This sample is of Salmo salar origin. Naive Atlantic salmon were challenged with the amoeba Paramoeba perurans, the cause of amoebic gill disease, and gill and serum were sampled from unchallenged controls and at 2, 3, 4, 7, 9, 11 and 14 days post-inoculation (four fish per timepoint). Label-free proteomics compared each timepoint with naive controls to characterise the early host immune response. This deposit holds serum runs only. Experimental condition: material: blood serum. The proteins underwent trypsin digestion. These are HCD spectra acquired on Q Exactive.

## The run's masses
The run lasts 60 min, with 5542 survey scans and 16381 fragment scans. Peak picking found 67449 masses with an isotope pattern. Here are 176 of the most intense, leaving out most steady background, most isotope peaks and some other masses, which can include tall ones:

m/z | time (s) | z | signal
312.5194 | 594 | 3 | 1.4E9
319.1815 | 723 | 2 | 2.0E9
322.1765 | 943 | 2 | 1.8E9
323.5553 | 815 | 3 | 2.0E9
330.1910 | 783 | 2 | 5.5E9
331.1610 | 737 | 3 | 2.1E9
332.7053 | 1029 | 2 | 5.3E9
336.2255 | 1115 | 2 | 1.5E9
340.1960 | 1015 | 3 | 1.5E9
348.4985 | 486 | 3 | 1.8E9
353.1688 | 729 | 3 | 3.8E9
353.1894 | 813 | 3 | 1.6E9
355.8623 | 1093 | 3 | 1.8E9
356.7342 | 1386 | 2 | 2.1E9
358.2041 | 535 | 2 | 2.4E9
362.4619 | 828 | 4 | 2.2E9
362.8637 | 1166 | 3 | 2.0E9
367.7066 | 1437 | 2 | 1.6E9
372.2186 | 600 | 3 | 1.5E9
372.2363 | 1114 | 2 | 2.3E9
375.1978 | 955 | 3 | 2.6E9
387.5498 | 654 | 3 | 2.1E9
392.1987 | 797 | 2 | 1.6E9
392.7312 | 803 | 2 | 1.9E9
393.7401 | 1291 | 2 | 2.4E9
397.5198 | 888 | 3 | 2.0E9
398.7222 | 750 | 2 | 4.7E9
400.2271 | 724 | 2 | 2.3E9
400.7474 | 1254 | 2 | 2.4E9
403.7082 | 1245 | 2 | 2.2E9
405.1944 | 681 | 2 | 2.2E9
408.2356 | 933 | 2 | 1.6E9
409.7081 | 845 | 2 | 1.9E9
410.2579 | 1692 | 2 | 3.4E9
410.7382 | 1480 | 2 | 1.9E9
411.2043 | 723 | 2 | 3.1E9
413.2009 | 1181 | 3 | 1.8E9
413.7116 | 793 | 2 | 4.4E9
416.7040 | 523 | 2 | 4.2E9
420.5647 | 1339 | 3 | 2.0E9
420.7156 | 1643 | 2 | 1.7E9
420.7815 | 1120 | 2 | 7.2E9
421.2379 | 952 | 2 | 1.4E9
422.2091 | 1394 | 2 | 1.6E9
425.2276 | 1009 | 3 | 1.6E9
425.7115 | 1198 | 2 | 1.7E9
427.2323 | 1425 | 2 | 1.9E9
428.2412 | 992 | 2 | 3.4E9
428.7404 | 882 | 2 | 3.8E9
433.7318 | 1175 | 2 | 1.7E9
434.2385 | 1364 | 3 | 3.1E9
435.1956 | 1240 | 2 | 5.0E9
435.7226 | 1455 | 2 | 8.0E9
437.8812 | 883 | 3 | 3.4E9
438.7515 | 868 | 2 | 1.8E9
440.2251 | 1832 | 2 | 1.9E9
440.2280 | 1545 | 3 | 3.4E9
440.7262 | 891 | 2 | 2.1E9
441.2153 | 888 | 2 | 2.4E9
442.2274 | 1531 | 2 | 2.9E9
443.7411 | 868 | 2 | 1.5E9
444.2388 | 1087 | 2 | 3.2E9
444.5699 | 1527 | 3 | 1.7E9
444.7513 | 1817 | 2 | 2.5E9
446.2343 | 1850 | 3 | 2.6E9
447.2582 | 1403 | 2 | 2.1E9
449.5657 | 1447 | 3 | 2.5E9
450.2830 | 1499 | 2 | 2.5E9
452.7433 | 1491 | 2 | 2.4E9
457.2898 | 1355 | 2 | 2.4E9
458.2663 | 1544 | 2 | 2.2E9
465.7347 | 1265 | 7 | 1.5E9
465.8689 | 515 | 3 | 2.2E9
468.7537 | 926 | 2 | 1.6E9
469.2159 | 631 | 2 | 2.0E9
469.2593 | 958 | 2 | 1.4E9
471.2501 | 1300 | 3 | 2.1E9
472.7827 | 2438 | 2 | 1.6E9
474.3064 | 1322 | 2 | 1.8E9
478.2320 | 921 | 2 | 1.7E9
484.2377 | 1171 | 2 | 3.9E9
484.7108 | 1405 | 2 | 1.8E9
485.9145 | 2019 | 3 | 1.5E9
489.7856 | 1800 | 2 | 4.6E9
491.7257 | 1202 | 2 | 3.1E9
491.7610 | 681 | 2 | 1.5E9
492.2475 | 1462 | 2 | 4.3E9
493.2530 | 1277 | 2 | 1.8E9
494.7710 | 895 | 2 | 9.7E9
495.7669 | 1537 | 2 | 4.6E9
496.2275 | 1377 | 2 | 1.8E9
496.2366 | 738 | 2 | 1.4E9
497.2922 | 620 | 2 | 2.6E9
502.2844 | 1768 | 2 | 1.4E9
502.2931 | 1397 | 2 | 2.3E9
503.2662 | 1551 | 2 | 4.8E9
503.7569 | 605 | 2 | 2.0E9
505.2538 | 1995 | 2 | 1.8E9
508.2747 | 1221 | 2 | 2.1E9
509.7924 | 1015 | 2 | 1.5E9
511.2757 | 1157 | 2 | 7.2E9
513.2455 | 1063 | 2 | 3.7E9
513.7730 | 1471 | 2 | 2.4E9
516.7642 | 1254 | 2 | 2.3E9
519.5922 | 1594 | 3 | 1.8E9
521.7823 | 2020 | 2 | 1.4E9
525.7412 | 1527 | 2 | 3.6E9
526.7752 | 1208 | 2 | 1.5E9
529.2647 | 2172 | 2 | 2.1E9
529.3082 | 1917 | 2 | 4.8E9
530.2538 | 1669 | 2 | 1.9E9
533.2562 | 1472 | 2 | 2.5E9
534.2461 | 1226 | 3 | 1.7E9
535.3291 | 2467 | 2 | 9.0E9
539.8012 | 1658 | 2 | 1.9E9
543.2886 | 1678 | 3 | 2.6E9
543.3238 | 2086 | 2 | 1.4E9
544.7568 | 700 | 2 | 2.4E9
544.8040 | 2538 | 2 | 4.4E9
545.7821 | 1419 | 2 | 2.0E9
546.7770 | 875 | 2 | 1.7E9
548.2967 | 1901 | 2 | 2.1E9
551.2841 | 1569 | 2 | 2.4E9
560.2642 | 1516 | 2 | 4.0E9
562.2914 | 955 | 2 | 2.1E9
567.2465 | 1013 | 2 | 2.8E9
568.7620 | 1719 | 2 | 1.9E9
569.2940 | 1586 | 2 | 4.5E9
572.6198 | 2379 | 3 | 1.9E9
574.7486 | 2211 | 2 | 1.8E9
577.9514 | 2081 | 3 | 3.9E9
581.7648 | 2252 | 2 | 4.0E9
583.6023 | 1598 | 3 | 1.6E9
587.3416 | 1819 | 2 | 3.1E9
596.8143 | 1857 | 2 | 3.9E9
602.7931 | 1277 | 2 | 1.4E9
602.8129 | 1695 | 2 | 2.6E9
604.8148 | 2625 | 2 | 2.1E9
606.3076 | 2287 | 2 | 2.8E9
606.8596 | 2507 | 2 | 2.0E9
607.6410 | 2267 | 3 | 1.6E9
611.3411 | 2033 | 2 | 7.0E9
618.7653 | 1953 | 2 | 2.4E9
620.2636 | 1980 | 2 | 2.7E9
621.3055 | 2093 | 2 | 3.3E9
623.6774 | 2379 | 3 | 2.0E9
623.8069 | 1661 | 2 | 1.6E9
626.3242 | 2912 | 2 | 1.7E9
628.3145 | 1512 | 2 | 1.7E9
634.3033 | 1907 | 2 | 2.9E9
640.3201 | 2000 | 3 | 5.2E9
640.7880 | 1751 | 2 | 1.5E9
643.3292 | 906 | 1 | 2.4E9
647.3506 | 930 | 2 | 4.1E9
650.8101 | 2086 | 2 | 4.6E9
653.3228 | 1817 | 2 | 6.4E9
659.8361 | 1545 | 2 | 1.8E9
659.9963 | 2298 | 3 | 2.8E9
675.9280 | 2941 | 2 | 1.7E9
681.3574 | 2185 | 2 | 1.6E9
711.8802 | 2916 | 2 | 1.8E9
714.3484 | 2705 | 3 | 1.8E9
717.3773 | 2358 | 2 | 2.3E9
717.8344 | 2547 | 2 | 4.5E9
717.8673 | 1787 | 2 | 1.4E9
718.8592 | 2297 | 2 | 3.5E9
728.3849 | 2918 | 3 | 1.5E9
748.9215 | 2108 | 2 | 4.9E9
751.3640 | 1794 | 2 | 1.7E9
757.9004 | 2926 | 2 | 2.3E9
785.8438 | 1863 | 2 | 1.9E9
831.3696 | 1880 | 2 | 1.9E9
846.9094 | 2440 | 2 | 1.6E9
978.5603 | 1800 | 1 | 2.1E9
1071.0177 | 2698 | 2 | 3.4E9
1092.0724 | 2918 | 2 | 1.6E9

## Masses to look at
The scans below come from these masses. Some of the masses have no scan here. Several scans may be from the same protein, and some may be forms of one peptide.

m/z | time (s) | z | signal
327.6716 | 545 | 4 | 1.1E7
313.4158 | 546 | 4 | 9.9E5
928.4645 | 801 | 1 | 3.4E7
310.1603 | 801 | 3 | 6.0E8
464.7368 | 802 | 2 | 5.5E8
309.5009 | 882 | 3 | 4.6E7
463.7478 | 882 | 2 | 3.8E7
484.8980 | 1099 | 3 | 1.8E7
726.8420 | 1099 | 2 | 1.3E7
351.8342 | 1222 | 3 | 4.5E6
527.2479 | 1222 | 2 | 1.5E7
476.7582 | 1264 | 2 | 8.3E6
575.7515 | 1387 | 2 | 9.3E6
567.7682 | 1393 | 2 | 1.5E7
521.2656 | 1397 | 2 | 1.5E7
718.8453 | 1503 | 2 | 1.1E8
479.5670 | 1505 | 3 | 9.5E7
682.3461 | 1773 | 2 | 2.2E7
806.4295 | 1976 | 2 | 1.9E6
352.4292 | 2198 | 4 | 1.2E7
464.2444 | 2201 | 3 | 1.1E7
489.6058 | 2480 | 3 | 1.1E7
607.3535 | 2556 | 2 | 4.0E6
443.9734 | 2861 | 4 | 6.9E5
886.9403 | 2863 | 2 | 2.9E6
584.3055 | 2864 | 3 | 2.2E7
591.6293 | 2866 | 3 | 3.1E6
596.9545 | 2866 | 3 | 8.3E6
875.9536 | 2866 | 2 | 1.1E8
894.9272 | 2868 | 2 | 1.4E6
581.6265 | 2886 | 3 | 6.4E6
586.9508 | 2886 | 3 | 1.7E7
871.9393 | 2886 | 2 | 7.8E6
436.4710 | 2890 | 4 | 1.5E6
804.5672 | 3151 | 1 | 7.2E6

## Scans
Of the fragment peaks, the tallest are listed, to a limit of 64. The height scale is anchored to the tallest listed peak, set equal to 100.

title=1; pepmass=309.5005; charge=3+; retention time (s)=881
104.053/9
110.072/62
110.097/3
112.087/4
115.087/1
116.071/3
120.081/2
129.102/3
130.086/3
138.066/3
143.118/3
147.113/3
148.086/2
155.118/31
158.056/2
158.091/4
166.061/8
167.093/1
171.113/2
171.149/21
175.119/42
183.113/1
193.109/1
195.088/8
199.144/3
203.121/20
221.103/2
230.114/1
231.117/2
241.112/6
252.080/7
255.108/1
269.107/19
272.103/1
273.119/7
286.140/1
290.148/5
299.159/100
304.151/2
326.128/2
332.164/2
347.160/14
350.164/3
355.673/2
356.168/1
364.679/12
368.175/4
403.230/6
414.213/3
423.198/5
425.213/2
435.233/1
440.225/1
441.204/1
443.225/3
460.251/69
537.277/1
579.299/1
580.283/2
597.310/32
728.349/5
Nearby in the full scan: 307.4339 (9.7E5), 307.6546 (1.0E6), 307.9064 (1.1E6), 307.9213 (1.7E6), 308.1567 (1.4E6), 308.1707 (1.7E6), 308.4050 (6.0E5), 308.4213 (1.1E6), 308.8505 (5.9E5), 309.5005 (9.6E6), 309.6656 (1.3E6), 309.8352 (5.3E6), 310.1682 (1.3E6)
Annotation: 104.05 imm M | 110.07 imm H | 112.09 imm R-NH3 | 143.12 int. GL-CO | 158.09 y1-NH3 | 167.09 int. HG-CO | 171.11 int. GL | 171.15 a2 | 175.12 y1 | 195.09 int. HG | 199.14 b2 | 203.12 int. VM-CO | 231.12 int. VM | 241.11 int. MH-CO | 269.11 int. MH | 273.12 y2-NH3 | 286.14 int. GLD | 290.15 y2 | 299.16 y5^2 | 326.13 int. MHG | 355.67 y6-H2O^2 | 356.17 y6-NH3^2 | 364.68 y6^2 | 368.18 int. VMH | 403.23 y3 | 414.21 y7^2 | 423.20 int. HGLD | 443.23 y4-NH3 | 460.25 y4 | 579.30 y5-H2O | 580.28 y5-NH3 | 597.31 y5 | 728.35 y6
Matches: {"VVMHGLDR": "near certain"}
Protein: a variant or close relative of Hemoglobin subunit beta (hbb, Q91473)

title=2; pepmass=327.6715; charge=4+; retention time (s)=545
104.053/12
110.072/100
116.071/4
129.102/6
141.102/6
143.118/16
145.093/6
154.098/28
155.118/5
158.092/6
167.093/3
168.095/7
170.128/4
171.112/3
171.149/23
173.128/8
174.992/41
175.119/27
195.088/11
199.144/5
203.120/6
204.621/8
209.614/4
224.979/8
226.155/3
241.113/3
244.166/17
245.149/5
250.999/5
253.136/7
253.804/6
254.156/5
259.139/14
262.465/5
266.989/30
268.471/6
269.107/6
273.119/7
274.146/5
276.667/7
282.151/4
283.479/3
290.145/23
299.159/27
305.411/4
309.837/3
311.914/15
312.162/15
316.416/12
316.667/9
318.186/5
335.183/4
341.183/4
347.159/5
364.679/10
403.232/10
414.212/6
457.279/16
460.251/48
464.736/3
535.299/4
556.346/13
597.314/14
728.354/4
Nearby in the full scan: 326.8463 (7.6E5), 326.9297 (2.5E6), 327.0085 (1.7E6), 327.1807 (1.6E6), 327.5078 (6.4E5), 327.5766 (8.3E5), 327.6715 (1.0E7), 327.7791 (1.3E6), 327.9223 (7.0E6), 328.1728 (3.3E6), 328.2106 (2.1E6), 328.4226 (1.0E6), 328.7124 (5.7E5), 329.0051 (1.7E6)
Annotation: 104.05 imm M | 110.07 imm H | 143.12 int. GL-CO | 158.09 y1-NH3 | 167.09 a2 | 171.11 int. GL | 175.12 y1 | 195.09 b2 | 241.11 int. MH-CO | 269.11 int. MH | 273.12 y2-NH3 | 282.15 b5-NH3^2 | 283.48 b7^3 | 290.15 y2 | 299.16 y5^2 | 364.68 y6^2 | 403.23 y3 | 414.21 y7^2 | 460.25 y4 | 464.74 y8^2 | 597.31 y5 | 728.35 y6
Matches: {"HGK[Carbamidomethyl]TVMHGLDR": "toss-up", "H[Carbamidomethyl]GKTVMHGLDR": "long shot"}
Same sequence; the site is what is uncertain.
Protein: Hemoglobin subunit beta (hbb, Q91473) (or a close relative), if the peptide is right

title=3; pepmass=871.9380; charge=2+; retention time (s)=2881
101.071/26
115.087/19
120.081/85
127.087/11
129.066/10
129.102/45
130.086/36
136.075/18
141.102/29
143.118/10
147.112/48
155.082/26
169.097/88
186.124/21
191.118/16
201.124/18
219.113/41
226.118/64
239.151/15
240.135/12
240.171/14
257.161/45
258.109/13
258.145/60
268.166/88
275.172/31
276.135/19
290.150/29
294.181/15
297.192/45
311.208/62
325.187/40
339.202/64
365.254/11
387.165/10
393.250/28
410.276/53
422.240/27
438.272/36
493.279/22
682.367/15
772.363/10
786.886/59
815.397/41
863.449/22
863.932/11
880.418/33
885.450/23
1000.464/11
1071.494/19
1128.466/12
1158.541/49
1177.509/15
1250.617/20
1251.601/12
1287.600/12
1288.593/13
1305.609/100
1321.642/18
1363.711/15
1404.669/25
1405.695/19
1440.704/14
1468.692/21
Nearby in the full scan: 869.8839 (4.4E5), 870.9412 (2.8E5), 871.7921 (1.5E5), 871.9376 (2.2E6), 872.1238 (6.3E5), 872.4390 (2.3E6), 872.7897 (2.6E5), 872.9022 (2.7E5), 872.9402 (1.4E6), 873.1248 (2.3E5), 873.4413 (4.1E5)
Annotation: 101.07 imm Q | 120.08 imm F | 127.09 int. GP-CO | 129.10 y1-H2O | 130.09 y1-NH3 | 141.10 int. PA-CO | 143.12 a2 | 147.11 y1 | 155.08 int. GP | 169.10 int. PA | 191.12 int. AF-CO | 219.11 int. AF | 226.12 int. GPA | 240.17 a3 | 257.16 y2-H2O | 258.11 int. QE | 258.15 y2-NH3 | 268.17 b3 | 275.17 y2 | 276.14 int. FQ | 311.21 a4 | 325.19 int. GPAV | 339.20 b4 | 410.28 a5 | 422.24 y3 | 438.27 b5 | 493.28 y4 | 786.89 y14^2 | 815.40 y15^2 | 880.42 b9 | 1000.46 y8 | 1158.54 y10 | 1287.60 y11-H2O | 1288.59 y11-NH3 | 1305.61 y11 | 1321.64 b13 | 1404.67 y12
Matches: {"LGPAVFSADIQEAFQK + a sodium ion in place of a proton (+21.982 Da) (site open)": "very likely"}
Protein: a variant or close relative of Hemoglobin subunit beta (hbb, Q91473)

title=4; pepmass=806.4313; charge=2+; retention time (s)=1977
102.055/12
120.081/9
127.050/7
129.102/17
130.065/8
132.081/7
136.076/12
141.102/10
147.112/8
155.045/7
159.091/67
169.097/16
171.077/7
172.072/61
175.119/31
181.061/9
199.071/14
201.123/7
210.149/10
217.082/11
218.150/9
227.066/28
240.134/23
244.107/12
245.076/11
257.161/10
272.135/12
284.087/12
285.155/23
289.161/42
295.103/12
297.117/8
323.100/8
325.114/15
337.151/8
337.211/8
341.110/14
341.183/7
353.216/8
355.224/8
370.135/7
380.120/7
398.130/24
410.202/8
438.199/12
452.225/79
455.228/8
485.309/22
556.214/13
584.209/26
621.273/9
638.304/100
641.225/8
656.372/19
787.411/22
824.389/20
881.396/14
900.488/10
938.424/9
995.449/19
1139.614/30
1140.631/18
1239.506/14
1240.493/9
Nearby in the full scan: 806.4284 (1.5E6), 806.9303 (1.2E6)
Annotation: 129.10 y1-H2O | 147.11 y1 | 155.05 b2-NH3 | 172.07 b2 | 201.12 y2-NH3 | 218.15 y2 | 240.13 int. PAA | 257.16 a3 | 285.16 b3 | 341.18 int. TPAA | 353.22 int. PAAI | 455.23 b5-H2O | 485.31 y5 | 656.37 y7 | 787.41 y8 | 900.49 y9 | 1139.61 y12
Matches: {"GNLSTPAAIMGNPAVAK": "near certain"}
Protein: Hemoglobin subunit beta (hbb, Q91473) (or a close relative)

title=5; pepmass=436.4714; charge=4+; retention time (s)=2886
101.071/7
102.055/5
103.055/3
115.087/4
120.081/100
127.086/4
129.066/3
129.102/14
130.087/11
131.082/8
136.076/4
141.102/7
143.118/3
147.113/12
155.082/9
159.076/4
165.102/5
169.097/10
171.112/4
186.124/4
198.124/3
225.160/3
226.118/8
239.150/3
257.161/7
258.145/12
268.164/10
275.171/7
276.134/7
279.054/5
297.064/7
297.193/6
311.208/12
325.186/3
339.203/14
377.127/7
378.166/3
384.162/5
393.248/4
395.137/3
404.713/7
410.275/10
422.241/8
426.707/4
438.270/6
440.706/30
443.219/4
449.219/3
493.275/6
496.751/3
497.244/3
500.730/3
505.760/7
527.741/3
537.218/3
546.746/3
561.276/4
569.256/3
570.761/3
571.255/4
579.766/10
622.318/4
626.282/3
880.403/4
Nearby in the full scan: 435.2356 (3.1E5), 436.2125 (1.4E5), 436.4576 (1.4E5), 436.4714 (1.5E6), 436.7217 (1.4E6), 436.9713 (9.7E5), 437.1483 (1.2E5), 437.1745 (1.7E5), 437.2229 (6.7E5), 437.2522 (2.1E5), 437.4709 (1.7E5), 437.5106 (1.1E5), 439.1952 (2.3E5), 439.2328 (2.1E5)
Same neutral mass as scan 3, at another charge and at about the same time. The peaks in common include that scan's b3, b4, b5, y1, y2, y3 and y4.
Annotation: 101.07 imm Q | 102.06 imm E | 120.08 imm F | 127.09 int. GP-CO | 129.10 y1-H2O | 130.09 y1-NH3 | 131.08 int. SA-CO | 141.10 int. PA-CO | 143.12 a2 | 147.11 y1 | 155.08 int. GP | 159.08 int. SA | 169.10 int. PA | 171.11 b2 | 226.12 int. GPA | 257.16 y2-H2O | 258.15 y2-NH3 | 268.16 b3 | 275.17 y2 | 276.13 int. FQ | 311.21 a4 | 325.19 int. GPAV | 339.20 b4 | 410.28 a5 | 422.24 y3 | 438.27 b5 | 493.28 y4 | 527.74 y9-NH3^2 | 570.76 y10-H2O^2 | 571.26 y10-NH3^2 | 579.77 y10^2 | 622.32 y5
Matches: {"LGPAVFSADIQEAFQK, carrying a sodium ion in place of a proton (+21.982 Da) at an undetermined site": "very likely"}
Protein: a variant or close relative of Hemoglobin subunit beta (hbb, Q91473)

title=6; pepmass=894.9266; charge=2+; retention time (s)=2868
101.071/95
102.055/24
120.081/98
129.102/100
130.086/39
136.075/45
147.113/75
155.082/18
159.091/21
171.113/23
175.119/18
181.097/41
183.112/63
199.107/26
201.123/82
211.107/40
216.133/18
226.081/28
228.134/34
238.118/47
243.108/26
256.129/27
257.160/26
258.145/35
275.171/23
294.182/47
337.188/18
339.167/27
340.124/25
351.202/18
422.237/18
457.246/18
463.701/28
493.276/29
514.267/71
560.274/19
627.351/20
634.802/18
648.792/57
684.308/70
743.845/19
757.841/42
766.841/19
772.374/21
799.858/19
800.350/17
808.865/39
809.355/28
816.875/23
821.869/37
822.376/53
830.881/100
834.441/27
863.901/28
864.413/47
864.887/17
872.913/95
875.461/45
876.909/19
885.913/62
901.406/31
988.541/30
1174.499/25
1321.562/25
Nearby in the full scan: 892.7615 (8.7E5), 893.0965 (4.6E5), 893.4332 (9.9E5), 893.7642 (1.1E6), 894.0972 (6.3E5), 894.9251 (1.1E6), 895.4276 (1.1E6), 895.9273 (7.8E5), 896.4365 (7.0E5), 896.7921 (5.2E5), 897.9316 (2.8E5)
Annotation: 101.07 imm Q | 120.08 imm F | 129.10 y1-H2O | 130.09 y1-NH3 | 147.11 y1 | 171.11 b2 | 238.12 int. GPT-H2O | 256.13 int. GPT | 257.16 y2-H2O | 258.15 y2-NH3 | 275.17 y2 | 351.20 b4-H2O | 422.24 y3 | 493.28 y4 | 885.91 p-H2O^2 | 901.41 y7 | 1174.50 y10 | 1321.56 y11
Matches: {"LGPTVFSADIQEAFQK and a calcium ion in place of two protons (+37.947 Da), position not fixed by the fragments": "very likely"}
Protein: Hemoglobin subunit beta (hbb, Q91473) (or a close relative)

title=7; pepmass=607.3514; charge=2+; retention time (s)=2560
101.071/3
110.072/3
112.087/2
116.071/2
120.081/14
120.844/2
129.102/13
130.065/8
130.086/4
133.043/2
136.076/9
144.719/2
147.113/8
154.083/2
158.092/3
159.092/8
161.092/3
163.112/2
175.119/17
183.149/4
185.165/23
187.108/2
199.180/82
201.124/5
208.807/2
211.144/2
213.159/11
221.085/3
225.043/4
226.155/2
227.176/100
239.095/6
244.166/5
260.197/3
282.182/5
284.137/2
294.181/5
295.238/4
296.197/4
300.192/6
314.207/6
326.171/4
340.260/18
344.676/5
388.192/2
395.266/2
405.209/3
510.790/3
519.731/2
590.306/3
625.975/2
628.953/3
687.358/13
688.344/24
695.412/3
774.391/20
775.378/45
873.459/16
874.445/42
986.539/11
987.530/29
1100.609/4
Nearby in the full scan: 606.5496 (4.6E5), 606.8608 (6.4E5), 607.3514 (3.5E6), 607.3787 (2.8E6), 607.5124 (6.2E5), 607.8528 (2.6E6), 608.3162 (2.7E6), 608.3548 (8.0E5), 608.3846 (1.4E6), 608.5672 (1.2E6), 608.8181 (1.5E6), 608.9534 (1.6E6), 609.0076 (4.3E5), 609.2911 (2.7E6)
Annotation: 112.09 imm R-NH3 | 158.09 y1-NH3 | 159.09 imm W | 175.12 y1 | 185.17 int. IV-CO | 187.11 int. VS | 199.18 a2 | 213.16 int. IV | 227.18 b2 | 282.18 int. IVS-H2O | 300.19 int. IVS | 340.26 b3 | 344.68 y5^2 | 388.19 y6^2 | 405.21 y3 | 688.34 y5 | 775.38 y6 | 874.45 y7 | 987.53 y8 | 1100.61 y9
Matches: {"LLIVSPWTQ[Deamidated]R": "very likely"}
Protein: Hemoglobin subunit beta (hbb, Q91473) (or a close relative)

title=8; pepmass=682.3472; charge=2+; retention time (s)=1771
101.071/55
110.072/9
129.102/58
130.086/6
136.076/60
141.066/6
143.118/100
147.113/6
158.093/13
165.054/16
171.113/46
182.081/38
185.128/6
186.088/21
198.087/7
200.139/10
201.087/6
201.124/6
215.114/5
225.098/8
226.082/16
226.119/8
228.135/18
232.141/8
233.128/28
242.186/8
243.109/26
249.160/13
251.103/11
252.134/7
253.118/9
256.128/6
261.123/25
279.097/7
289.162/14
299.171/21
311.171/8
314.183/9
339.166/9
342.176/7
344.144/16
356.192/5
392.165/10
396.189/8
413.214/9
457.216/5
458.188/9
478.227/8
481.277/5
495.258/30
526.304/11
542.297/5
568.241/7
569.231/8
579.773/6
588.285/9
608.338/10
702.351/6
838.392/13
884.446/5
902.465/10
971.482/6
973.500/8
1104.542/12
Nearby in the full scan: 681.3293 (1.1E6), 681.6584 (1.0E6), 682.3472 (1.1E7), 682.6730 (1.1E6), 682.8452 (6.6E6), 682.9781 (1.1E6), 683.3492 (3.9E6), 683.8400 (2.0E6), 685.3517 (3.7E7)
Annotation: 101.07 imm Q | 136.08 imm Y | 143.12 a2 | 171.11 b2 | 182.08 y1 | 253.12 y2 | 299.17 b3 | 314.18 int. KNA | 342.18 int. VQN | 344.14 int. LDD | 356.19 int. QNL | 396.19 b4-NH3 | 413.21 b4 | 458.19 int. NLDD | 478.23 y4-NH3 | 495.26 y4 | 526.30 b5 | 588.29 y10-H2O^2 | 608.34 y5 | 838.39 y7
Matches: {"AVQNLDDIKNAY": "near certain"}
Protein: Hemoglobin subunit beta (hbb, Q91473) (or a close relative)

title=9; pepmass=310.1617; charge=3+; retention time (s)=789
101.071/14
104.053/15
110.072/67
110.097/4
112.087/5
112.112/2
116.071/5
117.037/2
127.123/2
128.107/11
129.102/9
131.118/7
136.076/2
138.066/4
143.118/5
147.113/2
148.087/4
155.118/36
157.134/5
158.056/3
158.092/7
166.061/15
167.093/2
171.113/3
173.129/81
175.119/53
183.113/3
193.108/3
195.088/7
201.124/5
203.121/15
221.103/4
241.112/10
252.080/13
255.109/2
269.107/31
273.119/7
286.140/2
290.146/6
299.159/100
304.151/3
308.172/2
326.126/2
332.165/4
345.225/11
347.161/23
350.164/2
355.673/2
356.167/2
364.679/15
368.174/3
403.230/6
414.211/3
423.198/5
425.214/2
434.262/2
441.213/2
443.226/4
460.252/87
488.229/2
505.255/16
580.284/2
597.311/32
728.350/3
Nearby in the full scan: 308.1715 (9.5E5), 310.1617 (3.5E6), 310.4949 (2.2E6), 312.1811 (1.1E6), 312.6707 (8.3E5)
Annotation: 104.05 imm M | 110.07 imm H | 112.09 imm R-NH3 | 143.12 int. GL-CO | 158.09 y1-NH3 | 167.09 int. HG-CO | 171.11 int. GL | 173.13 a2 | 175.12 y1 | 183.11 b2-H2O | 195.09 int. HG | 201.12 b2 | 241.11 int. MH-CO | 269.11 int. MH | 273.12 y2-NH3 | 286.14 int. GLD | 290.15 y2 | 299.16 y5^2 | 308.17 int. HGL | 326.13 int. MHG | 332.17 b3 | 355.67 y6-H2O^2 | 356.17 y6-NH3^2 | 364.68 y6^2 | 368.17 int. VMH | 403.23 y3 | 414.21 y7^2 | 423.20 int. HGLD | 443.23 y4-NH3 | 460.25 y4 | 580.28 y5-NH3 | 597.31 y5 | 728.35 y6
Matches: {"TVMHGLDR": "near certain"}
Protein: Hemoglobin subunit beta (hbb, Q91473) (or a close relative)

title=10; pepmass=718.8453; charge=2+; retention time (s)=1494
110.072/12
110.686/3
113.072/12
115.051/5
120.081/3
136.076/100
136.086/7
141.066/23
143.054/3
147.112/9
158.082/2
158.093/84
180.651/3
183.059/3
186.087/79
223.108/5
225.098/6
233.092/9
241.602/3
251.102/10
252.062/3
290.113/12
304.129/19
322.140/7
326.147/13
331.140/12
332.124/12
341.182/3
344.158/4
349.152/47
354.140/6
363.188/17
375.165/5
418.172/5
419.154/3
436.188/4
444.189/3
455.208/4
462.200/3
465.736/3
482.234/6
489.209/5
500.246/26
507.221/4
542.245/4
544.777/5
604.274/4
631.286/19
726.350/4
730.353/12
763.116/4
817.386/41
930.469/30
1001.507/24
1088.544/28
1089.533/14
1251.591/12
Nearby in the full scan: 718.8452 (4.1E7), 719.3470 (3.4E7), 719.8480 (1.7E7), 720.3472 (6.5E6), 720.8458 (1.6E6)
Annotation: 110.07 imm H | 136.08 imm Y | 147.11 y1 | 158.09 a2 | 186.09 b2 | 223.11 int. YS-CO | 225.10 int. HS | 233.09 int. YS-H2O | 251.10 int. YS | 304.13 int. AYS-H2O | 322.14 int. AYS | 331.14 b3-H2O | 332.12 b3-NH3 | 349.15 b3 | 354.14 int. HSE | 363.19 y3 | 418.17 b4-H2O | 419.15 b4-NH3 | 436.19 b4 | 455.21 int. SVMH | 465.74 y8^2 | 482.23 y4-H2O | 489.21 b5-H2O | 500.25 y4 | 507.22 b5 | 544.78 y10^2 | 631.29 y5 | 730.35 y6 | 817.39 y7 | 930.47 y8 | 1001.51 y9 | 1088.54 y10 | 1251.59 y11
Matches: {"NAYSALSVMHSEK": "near certain"}
Protein: a variant or close relative of Hemoglobin subunit beta (hbb, Q91473)

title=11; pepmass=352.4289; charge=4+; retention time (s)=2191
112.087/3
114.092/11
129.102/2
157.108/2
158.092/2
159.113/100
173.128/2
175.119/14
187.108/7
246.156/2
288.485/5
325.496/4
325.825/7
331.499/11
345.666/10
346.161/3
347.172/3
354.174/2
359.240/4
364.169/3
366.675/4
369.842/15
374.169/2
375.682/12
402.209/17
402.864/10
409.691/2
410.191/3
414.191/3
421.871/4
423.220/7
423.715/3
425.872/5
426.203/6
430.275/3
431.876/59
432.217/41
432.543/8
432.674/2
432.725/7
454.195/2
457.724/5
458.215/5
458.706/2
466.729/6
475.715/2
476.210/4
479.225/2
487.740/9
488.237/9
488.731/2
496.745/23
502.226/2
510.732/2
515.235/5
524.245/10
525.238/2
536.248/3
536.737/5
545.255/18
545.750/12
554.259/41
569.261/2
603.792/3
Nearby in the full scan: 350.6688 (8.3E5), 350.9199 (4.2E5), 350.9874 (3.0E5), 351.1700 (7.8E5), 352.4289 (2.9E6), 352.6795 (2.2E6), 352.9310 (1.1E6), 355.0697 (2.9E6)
Annotation: nothing assigned
Matches: unknown

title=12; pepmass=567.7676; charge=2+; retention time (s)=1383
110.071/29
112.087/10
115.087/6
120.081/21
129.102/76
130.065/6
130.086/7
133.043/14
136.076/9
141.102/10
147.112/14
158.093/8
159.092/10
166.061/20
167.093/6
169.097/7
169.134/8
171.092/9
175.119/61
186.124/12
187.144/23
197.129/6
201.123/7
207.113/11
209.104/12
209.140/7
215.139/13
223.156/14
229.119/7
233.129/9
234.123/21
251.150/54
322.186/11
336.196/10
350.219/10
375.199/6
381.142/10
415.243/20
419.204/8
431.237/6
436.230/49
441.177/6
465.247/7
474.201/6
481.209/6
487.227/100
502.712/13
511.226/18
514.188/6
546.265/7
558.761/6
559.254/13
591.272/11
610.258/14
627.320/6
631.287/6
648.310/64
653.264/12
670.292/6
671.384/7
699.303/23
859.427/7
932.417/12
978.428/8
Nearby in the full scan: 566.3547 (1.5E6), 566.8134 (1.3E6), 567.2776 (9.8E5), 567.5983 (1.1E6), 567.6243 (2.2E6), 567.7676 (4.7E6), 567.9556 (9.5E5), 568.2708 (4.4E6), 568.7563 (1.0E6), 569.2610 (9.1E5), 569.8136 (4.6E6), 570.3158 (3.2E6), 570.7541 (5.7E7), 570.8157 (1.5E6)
Annotation: 110.07 imm H | 112.09 imm R-NH3 | 120.08 imm F | 158.09 y1-NH3 | 175.12 y1 | 223.16 a2 | 251.15 b2 | 322.19 y2 | 350.22 b3 | 419.20 y3-NH3 | 436.23 y3 | 474.20 int. PDNF | 487.23 b4 | 502.71 y8-NH3^2 | 511.23 y8^2 | 558.76 p-H2O^2 | 559.25 p-NH3^2 | 631.29 y5-NH3 | 648.31 y5 | 699.30 b6
Matches: {"LHVDPDNFR with a sodium ion in place of a proton (+21.982 Da) (unlocalised)": "very likely"}
Protein: Hemoglobin subunit beta (hbb, Q91473) (or a close relative)

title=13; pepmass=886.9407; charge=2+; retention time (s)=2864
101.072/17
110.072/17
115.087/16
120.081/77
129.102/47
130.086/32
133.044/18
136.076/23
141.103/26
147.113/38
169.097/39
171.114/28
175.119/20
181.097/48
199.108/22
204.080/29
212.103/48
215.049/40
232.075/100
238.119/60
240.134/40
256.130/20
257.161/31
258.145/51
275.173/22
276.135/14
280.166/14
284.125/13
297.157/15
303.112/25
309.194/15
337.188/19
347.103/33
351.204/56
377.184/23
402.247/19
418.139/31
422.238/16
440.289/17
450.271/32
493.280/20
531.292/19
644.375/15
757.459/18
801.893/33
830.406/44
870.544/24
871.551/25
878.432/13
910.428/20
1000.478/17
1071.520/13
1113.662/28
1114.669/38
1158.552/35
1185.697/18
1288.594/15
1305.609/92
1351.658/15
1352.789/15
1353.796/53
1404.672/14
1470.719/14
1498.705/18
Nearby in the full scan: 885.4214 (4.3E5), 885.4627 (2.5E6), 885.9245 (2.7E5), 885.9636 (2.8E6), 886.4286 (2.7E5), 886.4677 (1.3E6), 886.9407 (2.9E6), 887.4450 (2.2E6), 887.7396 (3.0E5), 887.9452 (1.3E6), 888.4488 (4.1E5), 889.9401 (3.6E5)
Relative to scan 6, this peptide measures about 15.97 Da lighter. Shared peaks include that scan's b2, y1, y2, y3 and y4. Moved by the same mass: that scan's y10 to 1158.55, y11 to 1305.61.
Annotation: 101.07 imm Q | 120.08 imm F | 129.10 y1-H2O | 130.09 y1-NH3 | 147.11 y1 | 171.11 b2 | 238.12 int. GPT-H2O | 256.13 int. GPT | 257.16 y2-H2O | 258.15 y2-NH3 | 275.17 y2 | 351.20 b4-H2O | 422.24 y3 | 450.27 b5-H2O | 493.28 y4 | 801.89 y14^2 | 830.41 y15^2 | 878.43 p-NH3^2 | 910.43 b9 | 1000.48 y8 | 1071.52 y9 | 1158.55 y10 | 1288.59 y11-NH3 | 1305.61 y11 | 1351.66 b13 | 1404.67 y12 | 1498.71 b14
Matches: {"LGPTVFSADIQEAFQK plus a sodium ion in place of a proton (+21.982 Da), site not determined": "very likely"}
Protein: Hemoglobin subunit beta (hbb, Q91473) (or a close relative)

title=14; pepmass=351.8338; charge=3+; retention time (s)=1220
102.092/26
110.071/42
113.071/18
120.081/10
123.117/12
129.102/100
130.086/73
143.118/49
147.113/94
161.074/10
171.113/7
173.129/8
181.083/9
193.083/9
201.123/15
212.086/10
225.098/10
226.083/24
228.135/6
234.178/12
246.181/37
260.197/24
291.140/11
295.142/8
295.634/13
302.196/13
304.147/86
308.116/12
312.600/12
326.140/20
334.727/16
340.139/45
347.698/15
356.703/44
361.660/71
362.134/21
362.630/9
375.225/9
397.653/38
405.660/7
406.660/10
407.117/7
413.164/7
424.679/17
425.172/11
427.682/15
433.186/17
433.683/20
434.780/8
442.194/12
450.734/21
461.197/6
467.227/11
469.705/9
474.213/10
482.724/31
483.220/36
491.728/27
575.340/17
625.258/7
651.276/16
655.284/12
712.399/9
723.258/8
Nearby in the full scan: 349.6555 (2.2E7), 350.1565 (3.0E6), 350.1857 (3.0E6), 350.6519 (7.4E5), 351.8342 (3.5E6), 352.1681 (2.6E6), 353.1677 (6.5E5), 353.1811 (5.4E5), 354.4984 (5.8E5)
Annotation: 129.10 y1-H2O | 130.09 y1-NH3 | 143.12 a2 | 147.11 y1 | 171.11 b2 | 260.20 y2 | 375.23 y3 | 433.19 y7-H2O^2 | 433.68 y7-NH3^2 | 442.19 y7^2 | 482.72 y8-H2O^2 | 483.22 y8-NH3^2 | 491.73 y8^2
Matches: {"AVQNLDDIK + a calcium ion in place of two protons (+37.947 Da) (site open)": "very likely"}
Protein: Hemoglobin subunit beta (hbb, Q91473) (or a close relative)

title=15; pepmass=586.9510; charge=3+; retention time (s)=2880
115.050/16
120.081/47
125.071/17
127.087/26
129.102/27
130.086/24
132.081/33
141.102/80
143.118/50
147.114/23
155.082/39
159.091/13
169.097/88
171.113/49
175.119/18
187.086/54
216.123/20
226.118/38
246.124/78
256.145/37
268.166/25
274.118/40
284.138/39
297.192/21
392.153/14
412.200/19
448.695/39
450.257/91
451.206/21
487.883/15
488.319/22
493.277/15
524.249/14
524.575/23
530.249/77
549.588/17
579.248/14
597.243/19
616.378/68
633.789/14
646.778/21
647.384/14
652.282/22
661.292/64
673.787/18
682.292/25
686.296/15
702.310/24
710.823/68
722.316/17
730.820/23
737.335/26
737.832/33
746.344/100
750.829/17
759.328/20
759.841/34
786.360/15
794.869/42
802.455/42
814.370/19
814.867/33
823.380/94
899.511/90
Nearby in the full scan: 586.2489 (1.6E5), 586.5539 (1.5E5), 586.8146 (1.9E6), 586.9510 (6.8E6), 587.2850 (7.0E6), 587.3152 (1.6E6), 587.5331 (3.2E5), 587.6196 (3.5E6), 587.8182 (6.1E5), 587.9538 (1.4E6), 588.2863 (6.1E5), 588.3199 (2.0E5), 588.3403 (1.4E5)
Annotation: 120.08 imm F | 129.10 y1-H2O | 130.09 y1-NH3 | 143.12 a2 | 147.11 y1 | 171.11 b2 | 226.12 int. GPA | 268.17 b3 | 493.28 y4 | 530.25 y14^3 | 579.25 y10-NH3^2 | 652.28 y11-H2O^2 | 661.29 y11^2 | 702.31 y12-NH3^2 | 710.82 y12^2 | 737.34 y13-H2O^2 | 737.83 y13-NH3^2 | 746.34 y13^2 | 786.36 y14-NH3^2 | 794.87 y14^2 | 814.37 y15-H2O^2 | 814.87 y15-NH3^2 | 823.38 y15^2
Matches: {"LGPAVFSADIQEAFQK plus a calcium ion in place of two protons (+37.947 Da), site not determined": "toss-up"}
Protein: a variant or close relative of Hemoglobin subunit beta (hbb, Q91473), if the peptide is right

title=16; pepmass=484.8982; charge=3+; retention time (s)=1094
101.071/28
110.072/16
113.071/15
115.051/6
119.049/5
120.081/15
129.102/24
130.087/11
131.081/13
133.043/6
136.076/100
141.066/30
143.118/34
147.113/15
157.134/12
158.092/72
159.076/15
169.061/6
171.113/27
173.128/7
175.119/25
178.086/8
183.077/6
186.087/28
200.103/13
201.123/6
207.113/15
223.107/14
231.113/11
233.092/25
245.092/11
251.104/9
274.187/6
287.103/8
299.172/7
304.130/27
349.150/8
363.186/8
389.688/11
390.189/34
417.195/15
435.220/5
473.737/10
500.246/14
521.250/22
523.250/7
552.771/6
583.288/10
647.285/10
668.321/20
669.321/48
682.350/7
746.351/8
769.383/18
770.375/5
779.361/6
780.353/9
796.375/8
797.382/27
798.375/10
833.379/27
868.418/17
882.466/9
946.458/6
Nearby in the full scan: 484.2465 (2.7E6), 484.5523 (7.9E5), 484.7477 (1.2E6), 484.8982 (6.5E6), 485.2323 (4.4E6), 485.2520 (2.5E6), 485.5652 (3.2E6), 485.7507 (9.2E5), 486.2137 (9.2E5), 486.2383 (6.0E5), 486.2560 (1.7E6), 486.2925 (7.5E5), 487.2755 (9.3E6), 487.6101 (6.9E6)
Against scan 10, this peptide measures about 16.00 Da heavier. Recurring here: scan 10's b2, b3, y1, y3 and y4. Moved by the same mass, divided by the ion's charge: that scan's y5 to 647.29, y6 to 746.35, y7 to 833.38, y8 to 946.46, y8^2 to 473.74.
Annotation: 110.07 imm H | 129.10 y1-H2O | 130.09 y1-NH3 | 136.08 imm Y | 147.11 y1 | 158.09 a2 | 169.06 b2-NH3 | 186.09 b2 | 349.15 b3 | 363.19 y3 | 417.20 y7^2 | 435.22 int. YSAL | 473.74 y8^2 | 500.25 y4 | 552.77 y10^2 | 647.29 y5 | 682.35 y6-CH4SO | 746.35 y6 | 769.38 y7-CH4SO | 833.38 y7 | 882.47 y8-CH4SO | 946.46 y8
Matches: {"NAYSALSVM[Oxidation]HSEK": "near certain"}
Protein: a variant or close relative of Hemoglobin subunit beta (hbb, Q91473)
Apparently also in the isolation window: VAQFSC[Carbamidomethyl]VR/2 at m/z 483.75, with 171.11 b2 | 175.12 y1 | 274.19 y2 | 299.17 b3 | 521.25 y4 | 668.32 y5 | 796.38 y6

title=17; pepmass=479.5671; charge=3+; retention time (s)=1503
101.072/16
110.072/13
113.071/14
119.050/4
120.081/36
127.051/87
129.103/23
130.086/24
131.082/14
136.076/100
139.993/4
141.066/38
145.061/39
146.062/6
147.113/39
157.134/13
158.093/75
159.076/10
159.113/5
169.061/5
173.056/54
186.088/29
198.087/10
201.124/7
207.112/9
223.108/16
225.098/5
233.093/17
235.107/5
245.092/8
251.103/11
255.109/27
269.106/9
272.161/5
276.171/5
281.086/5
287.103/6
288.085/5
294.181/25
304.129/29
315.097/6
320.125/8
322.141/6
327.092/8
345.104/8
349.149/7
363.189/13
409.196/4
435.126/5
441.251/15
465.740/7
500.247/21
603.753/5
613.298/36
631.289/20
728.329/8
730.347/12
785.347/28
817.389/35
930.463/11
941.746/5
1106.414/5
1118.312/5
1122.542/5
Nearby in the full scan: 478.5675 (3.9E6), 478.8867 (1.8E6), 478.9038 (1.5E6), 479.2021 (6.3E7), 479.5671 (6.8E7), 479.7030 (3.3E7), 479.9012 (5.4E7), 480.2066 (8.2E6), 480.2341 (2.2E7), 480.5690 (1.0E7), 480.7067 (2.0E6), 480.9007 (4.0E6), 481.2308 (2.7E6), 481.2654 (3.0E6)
Same neutral mass as scan 10, at another charge and at about the same time. Shared peaks include that scan's y1, y3, y4, y5, y6, y7, y8 and y8^2.
Annotation: 110.07 imm H | 129.10 y1-H2O | 130.09 y1-NH3 | 136.08 imm Y | 147.11 y1 | 158.09 a2 | 169.06 b2-NH3 | 186.09 b2 | 272.16 int. SAL | 304.13 int. AYS-H2O | 322.14 int. AYS | 349.15 b3 | 363.19 y3 | 409.20 y7^2 | 465.74 y8^2 | 500.25 y4 | 631.29 y5 | 730.35 y6 | 817.39 y7 | 930.46 y8
Matches: {"NAYSALSVMHSEK": "near certain"}
Protein: a variant or close relative of Hemoglobin subunit beta (hbb, Q91473)
Apparently also in the isolation window: GDGDGDFFK/2 at m/z 479.20, with 173.06 b2 | 294.18 y2 | 345.10 b4 | 441.25 y3 | 613.30 y5 | 728.33 y6 | 785.35 y7

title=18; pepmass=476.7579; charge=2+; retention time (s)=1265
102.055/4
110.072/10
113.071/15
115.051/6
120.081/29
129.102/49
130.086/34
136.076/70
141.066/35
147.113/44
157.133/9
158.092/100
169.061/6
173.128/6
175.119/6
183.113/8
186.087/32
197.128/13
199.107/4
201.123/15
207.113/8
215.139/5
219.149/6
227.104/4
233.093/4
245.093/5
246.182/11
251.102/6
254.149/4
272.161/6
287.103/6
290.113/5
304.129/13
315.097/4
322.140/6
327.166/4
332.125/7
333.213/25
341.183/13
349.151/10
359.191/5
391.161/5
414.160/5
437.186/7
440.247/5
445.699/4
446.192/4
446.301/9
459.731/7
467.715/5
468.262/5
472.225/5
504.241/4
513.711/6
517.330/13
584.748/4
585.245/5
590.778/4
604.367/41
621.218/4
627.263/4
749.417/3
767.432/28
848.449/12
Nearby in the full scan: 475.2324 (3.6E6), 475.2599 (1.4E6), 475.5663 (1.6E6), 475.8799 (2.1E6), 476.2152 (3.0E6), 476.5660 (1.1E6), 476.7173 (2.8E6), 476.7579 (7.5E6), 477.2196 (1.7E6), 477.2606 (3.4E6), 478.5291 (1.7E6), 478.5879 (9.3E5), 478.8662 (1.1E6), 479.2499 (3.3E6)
Annotation: 129.10 y1-H2O | 130.09 y1-NH3 | 136.08 imm Y | 147.11 y1 | 158.09 a2 | 169.06 b2-NH3 | 173.13 int. LS-CO | 183.11 int. LS-H2O | 186.09 b2 | 201.12 int. LS | 215.14 y4-NH3^2 | 233.09 int. YS-H2O | 246.18 y2 | 251.10 int. YS | 254.15 int. SAL-H2O | 272.16 int. SAL | 304.13 int. AYS-H2O | 322.14 int. AYS | 332.13 b3-NH3 | 333.21 y3 | 349.15 b3 | 359.19 int. SALS | 446.30 y4 | 517.33 y5 | 604.37 y6 | 749.42 y7-H2O | 767.43 y7
Matches: {"NAYSALSVK": "near certain"}
Protein: a variant or close relative of Hemoglobin subunit beta (hbb, Q91473)

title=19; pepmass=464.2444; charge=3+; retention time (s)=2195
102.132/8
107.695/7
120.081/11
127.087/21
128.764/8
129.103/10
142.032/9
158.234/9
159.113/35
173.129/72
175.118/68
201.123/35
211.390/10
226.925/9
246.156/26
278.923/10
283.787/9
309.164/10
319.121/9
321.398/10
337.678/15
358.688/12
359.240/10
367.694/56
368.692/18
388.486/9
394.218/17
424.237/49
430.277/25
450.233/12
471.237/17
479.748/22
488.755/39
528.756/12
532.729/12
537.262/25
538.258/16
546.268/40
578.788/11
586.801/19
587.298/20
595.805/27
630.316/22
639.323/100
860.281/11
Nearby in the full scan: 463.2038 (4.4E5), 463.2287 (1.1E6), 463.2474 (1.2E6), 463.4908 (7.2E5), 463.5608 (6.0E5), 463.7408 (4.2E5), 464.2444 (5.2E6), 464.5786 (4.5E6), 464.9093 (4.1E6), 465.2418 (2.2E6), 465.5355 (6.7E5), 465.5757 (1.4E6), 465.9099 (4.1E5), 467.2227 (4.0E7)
Annotation: nothing assigned
Matches: no reliable match

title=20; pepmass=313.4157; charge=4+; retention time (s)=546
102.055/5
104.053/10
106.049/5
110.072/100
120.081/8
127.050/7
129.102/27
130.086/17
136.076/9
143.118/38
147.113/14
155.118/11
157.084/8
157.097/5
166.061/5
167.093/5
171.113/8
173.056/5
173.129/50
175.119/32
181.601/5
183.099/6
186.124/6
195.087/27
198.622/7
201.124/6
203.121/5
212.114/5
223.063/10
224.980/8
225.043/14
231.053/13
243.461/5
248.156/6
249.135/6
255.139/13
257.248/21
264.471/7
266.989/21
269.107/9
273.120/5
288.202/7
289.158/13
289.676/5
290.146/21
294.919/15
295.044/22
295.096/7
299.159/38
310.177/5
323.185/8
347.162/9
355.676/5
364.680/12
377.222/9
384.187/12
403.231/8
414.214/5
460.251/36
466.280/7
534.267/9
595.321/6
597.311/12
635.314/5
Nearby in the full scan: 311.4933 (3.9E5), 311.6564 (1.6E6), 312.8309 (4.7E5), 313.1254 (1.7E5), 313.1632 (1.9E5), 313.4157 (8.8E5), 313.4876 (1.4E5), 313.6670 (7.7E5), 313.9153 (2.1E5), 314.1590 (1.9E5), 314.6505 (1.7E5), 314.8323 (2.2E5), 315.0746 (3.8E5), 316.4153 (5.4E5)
Compared with scan 9, this peptide measures about 322.17 Da heavier. Recurring here: scan 9's y1, y2, y3, y4, y5, y5^2, y6^2 and y7^2.
Annotation: 104.05 imm M | 110.07 imm H | 167.09 a2 | 175.12 y1 | 195.09 b2 | 264.47 b7^3 | 273.12 y2-NH3 | 290.15 y2 | 299.16 y5^2 | 323.19 b3 | 355.68 y6-H2O^2 | 364.68 y6^2 | 403.23 y3 | 414.21 y7^2 | 460.25 y4 | 597.31 y5
Matches: {"HGKTVMHGLDR": "near certain"}
Protein: Hemoglobin subunit beta (hbb, Q91473) (or a close relative)

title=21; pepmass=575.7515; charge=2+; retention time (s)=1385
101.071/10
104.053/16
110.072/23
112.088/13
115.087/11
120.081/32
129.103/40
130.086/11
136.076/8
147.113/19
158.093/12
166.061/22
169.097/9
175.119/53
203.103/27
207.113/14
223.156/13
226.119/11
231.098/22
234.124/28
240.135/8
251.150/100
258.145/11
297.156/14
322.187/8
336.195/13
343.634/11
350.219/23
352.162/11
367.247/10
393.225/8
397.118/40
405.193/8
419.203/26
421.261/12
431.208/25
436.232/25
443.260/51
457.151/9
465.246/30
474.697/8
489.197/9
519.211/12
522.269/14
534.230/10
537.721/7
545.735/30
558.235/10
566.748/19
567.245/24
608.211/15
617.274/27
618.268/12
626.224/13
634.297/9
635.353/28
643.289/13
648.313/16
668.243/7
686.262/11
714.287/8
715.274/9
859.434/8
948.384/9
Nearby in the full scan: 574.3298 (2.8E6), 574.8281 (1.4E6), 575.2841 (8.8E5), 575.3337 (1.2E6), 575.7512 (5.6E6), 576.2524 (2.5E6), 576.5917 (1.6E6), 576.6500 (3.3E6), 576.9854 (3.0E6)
Compared with scan 12, this peptide measures about 15.97 Da heavier. The peaks in common include that scan's b2, b3, y1, y2 and y3. Moved by the same mass, divided by the ion's charge: scan 12's b6 to 715.27, y8^2 to 519.21.
Annotation: 110.07 imm H | 112.09 imm R-NH3 | 120.08 imm F | 158.09 y1-NH3 | 175.12 y1 | 223.16 a2 | 251.15 b2 | 322.19 y2 | 343.63 y5^2 | 350.22 b3 | 352.16 int. HVD | 419.20 y3-NH3 | 436.23 y3 | 465.25 b4 | 519.21 y8^2 | 566.75 p-H2O^2 | 567.25 p-NH3^2 | 668.24 y5-H2O | 686.26 y5 | 715.27 b6
Matches: {"LHVDPDNFR with a calcium ion in place of two protons (+37.947 Da); the site is not settled": "very likely"}
Protein: Hemoglobin subunit beta (hbb, Q91473) (or a close relative)

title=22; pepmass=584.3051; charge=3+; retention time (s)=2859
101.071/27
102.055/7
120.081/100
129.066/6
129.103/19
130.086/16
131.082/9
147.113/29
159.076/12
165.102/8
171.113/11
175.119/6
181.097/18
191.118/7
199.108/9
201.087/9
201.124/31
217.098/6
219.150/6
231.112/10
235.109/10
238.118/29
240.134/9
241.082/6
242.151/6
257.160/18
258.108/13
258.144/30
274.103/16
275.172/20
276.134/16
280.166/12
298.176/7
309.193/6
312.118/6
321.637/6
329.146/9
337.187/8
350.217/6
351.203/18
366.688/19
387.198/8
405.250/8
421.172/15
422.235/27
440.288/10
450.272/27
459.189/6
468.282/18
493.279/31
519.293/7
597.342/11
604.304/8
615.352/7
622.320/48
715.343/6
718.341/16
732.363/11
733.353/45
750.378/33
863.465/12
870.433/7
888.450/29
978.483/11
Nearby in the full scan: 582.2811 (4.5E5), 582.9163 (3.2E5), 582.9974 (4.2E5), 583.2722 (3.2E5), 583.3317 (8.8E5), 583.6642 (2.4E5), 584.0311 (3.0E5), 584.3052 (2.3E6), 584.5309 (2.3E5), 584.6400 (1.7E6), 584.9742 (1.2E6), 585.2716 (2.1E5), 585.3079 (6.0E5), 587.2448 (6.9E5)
Against scan 13, this peptide measures about 21.97 Da lighter. The peaks in common include that scan's b2, y1, y2, y3 and y4. Moved by the same mass: that scan's b9 to 888.45, y8 to 978.48.
Annotation: 101.07 imm Q | 102.06 imm E | 120.08 imm F | 129.10 y1-H2O | 130.09 y1-NH3 | 131.08 int. SA-CO | 147.11 y1 | 159.08 int. SA | 171.11 b2 | 181.10 int. PT-H2O | 199.11 int. PT | 201.09 int. EA | 201.12 int. TV | 217.10 int. FS-H2O | 235.11 int. FS | 242.15 int. IQ | 257.16 y2-H2O | 258.11 int. QE | 258.14 y2-NH3 | 274.10 int. SAD | 275.17 y2 | 276.13 int. FQ | 280.17 int. PTV-H2O | 298.18 int. PTV | 329.15 int. QEA | 351.20 b4-H2O | 366.69 y6-H2O^2 | 421.17 int. FSAD | 422.24 y3 | 440.29 a5 | 450.27 b5-H2O | 468.28 b5 | 493.28 y4 | 597.34 b6-H2O | 604.30 y5-H2O | 615.35 b6 | 622.32 y5 | 732.36 y6-H2O | 733.35 y6-NH3 | 750.38 y6 | 863.47 y7 | 870.43 b9-H2O | 888.45 b9 | 978.48 y8
Matches: {"LGPTVFSADIQEAFQK": "near certain"}
Protein: Hemoglobin subunit beta (hbb, Q91473) (or a close relative)

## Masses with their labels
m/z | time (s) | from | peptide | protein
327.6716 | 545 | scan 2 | HGK[Carbamidomethyl]TVMHGLDR (uncertain) | hbb (or a close relative), if the peptide is right
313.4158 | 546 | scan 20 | HGKTVMHGLDR | hbb (or a close relative)
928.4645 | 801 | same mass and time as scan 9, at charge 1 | TVMHGLDR | hbb (or a close relative)
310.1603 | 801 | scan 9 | TVMHGLDR | hbb (or a close relative)
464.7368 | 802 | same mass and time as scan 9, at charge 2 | TVMHGLDR | hbb (or a close relative)
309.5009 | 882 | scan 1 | VVMHGLDR | a variant or close relative of hbb
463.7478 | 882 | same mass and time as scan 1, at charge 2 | VVMHGLDR | a variant or close relative of hbb
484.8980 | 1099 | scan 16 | NAYSALSVM[Oxidation]HSEK | a variant or close relative of hbb
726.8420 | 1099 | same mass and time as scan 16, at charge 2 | NAYSALSVM[Oxidation]HSEK | a variant or close relative of hbb
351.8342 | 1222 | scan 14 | AVQNLDDIK and a calcium ion in place of two protons (+37.947 Da), position not fixed by the fragments | hbb (or a close relative)
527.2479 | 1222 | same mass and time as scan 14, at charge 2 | AVQNLDDIK plus a calcium ion in place of two protons (+37.947 Da), site not determined | hbb (or a close relative)
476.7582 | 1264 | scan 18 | NAYSALSVK | a variant or close relative of hbb
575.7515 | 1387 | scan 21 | LHVDPDNFR + a calcium ion in place of two protons (+37.947 Da) (site open) | hbb (or a close relative)
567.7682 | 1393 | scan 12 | LHVDPDNFR and a sodium ion in place of a proton (+21.982 Da), position not fixed by the fragments | hbb (or a close relative)
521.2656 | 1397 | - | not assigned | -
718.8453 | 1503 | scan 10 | NAYSALSVMHSEK | a variant or close relative of hbb
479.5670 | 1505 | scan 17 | NAYSALSVMHSEK | a variant or close relative of hbb
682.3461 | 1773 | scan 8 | AVQNLDDIKNAY | hbb (or a close relative)
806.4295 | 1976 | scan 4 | GNLSTPAAIMGNPAVAK | hbb (or a close relative)
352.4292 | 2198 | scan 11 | not assigned | -
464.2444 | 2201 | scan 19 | not assigned | -
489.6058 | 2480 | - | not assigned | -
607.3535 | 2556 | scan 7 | LLIVSPWTQ[Deamidated]R | hbb (or a close relative)
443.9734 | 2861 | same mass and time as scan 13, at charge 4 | LGPTVFSADIQEAFQK plus a sodium ion in place of a proton (+21.982 Da), site not determined | hbb (or a close relative)
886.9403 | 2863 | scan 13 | LGPTVFSADIQEAFQK with a sodium ion in place of a proton (+21.982 Da); the site is not settled | hbb (or a close relative)
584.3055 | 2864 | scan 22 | LGPTVFSADIQEAFQK | hbb (or a close relative)
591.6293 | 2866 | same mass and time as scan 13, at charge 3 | LGPTVFSADIQEAFQK with a sodium ion in place of a proton (+21.982 Da); the site is not settled | hbb (or a close relative)
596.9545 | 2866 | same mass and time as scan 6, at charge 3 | LGPTVFSADIQEAFQK plus a calcium ion in place of two protons (+37.947 Da), site not determined | hbb (or a close relative)
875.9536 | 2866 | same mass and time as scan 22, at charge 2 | LGPTVFSADIQEAFQK | hbb (or a close relative)
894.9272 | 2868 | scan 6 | LGPTVFSADIQEAFQK + a calcium ion in place of two protons (+37.947 Da) (site open) | hbb (or a close relative)
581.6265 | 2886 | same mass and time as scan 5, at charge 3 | LGPAVFSADIQEAFQK and a sodium ion in place of a proton (+21.982 Da), position not fixed by the fragments | a variant or close relative of hbb
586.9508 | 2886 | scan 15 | LGPAVFSADIQEAFQK with a calcium ion in place of two protons (+37.947 Da) (unlocalised) (only a guess) | a variant or close relative of hbb, if the peptide is right
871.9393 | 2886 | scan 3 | LGPAVFSADIQEAFQK, carrying a sodium ion in place of a proton (+21.982 Da) at an undetermined site | a variant or close relative of hbb
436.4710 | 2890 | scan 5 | LGPAVFSADIQEAFQK and a sodium ion in place of a proton (+21.982 Da), position not fixed by the fragments | a variant or close relative of hbb
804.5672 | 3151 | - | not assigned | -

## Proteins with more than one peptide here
- Scans 1, 3, 4, 5, 6, 7, 8, 9, 10, 12, 13, 14, 16, 17, 18, 20, 21 and 22: 12 peptides of Hemoglobin subunit beta (hbb, Q91473) or of its close relatives. Scans 2 and 15 may belong here too.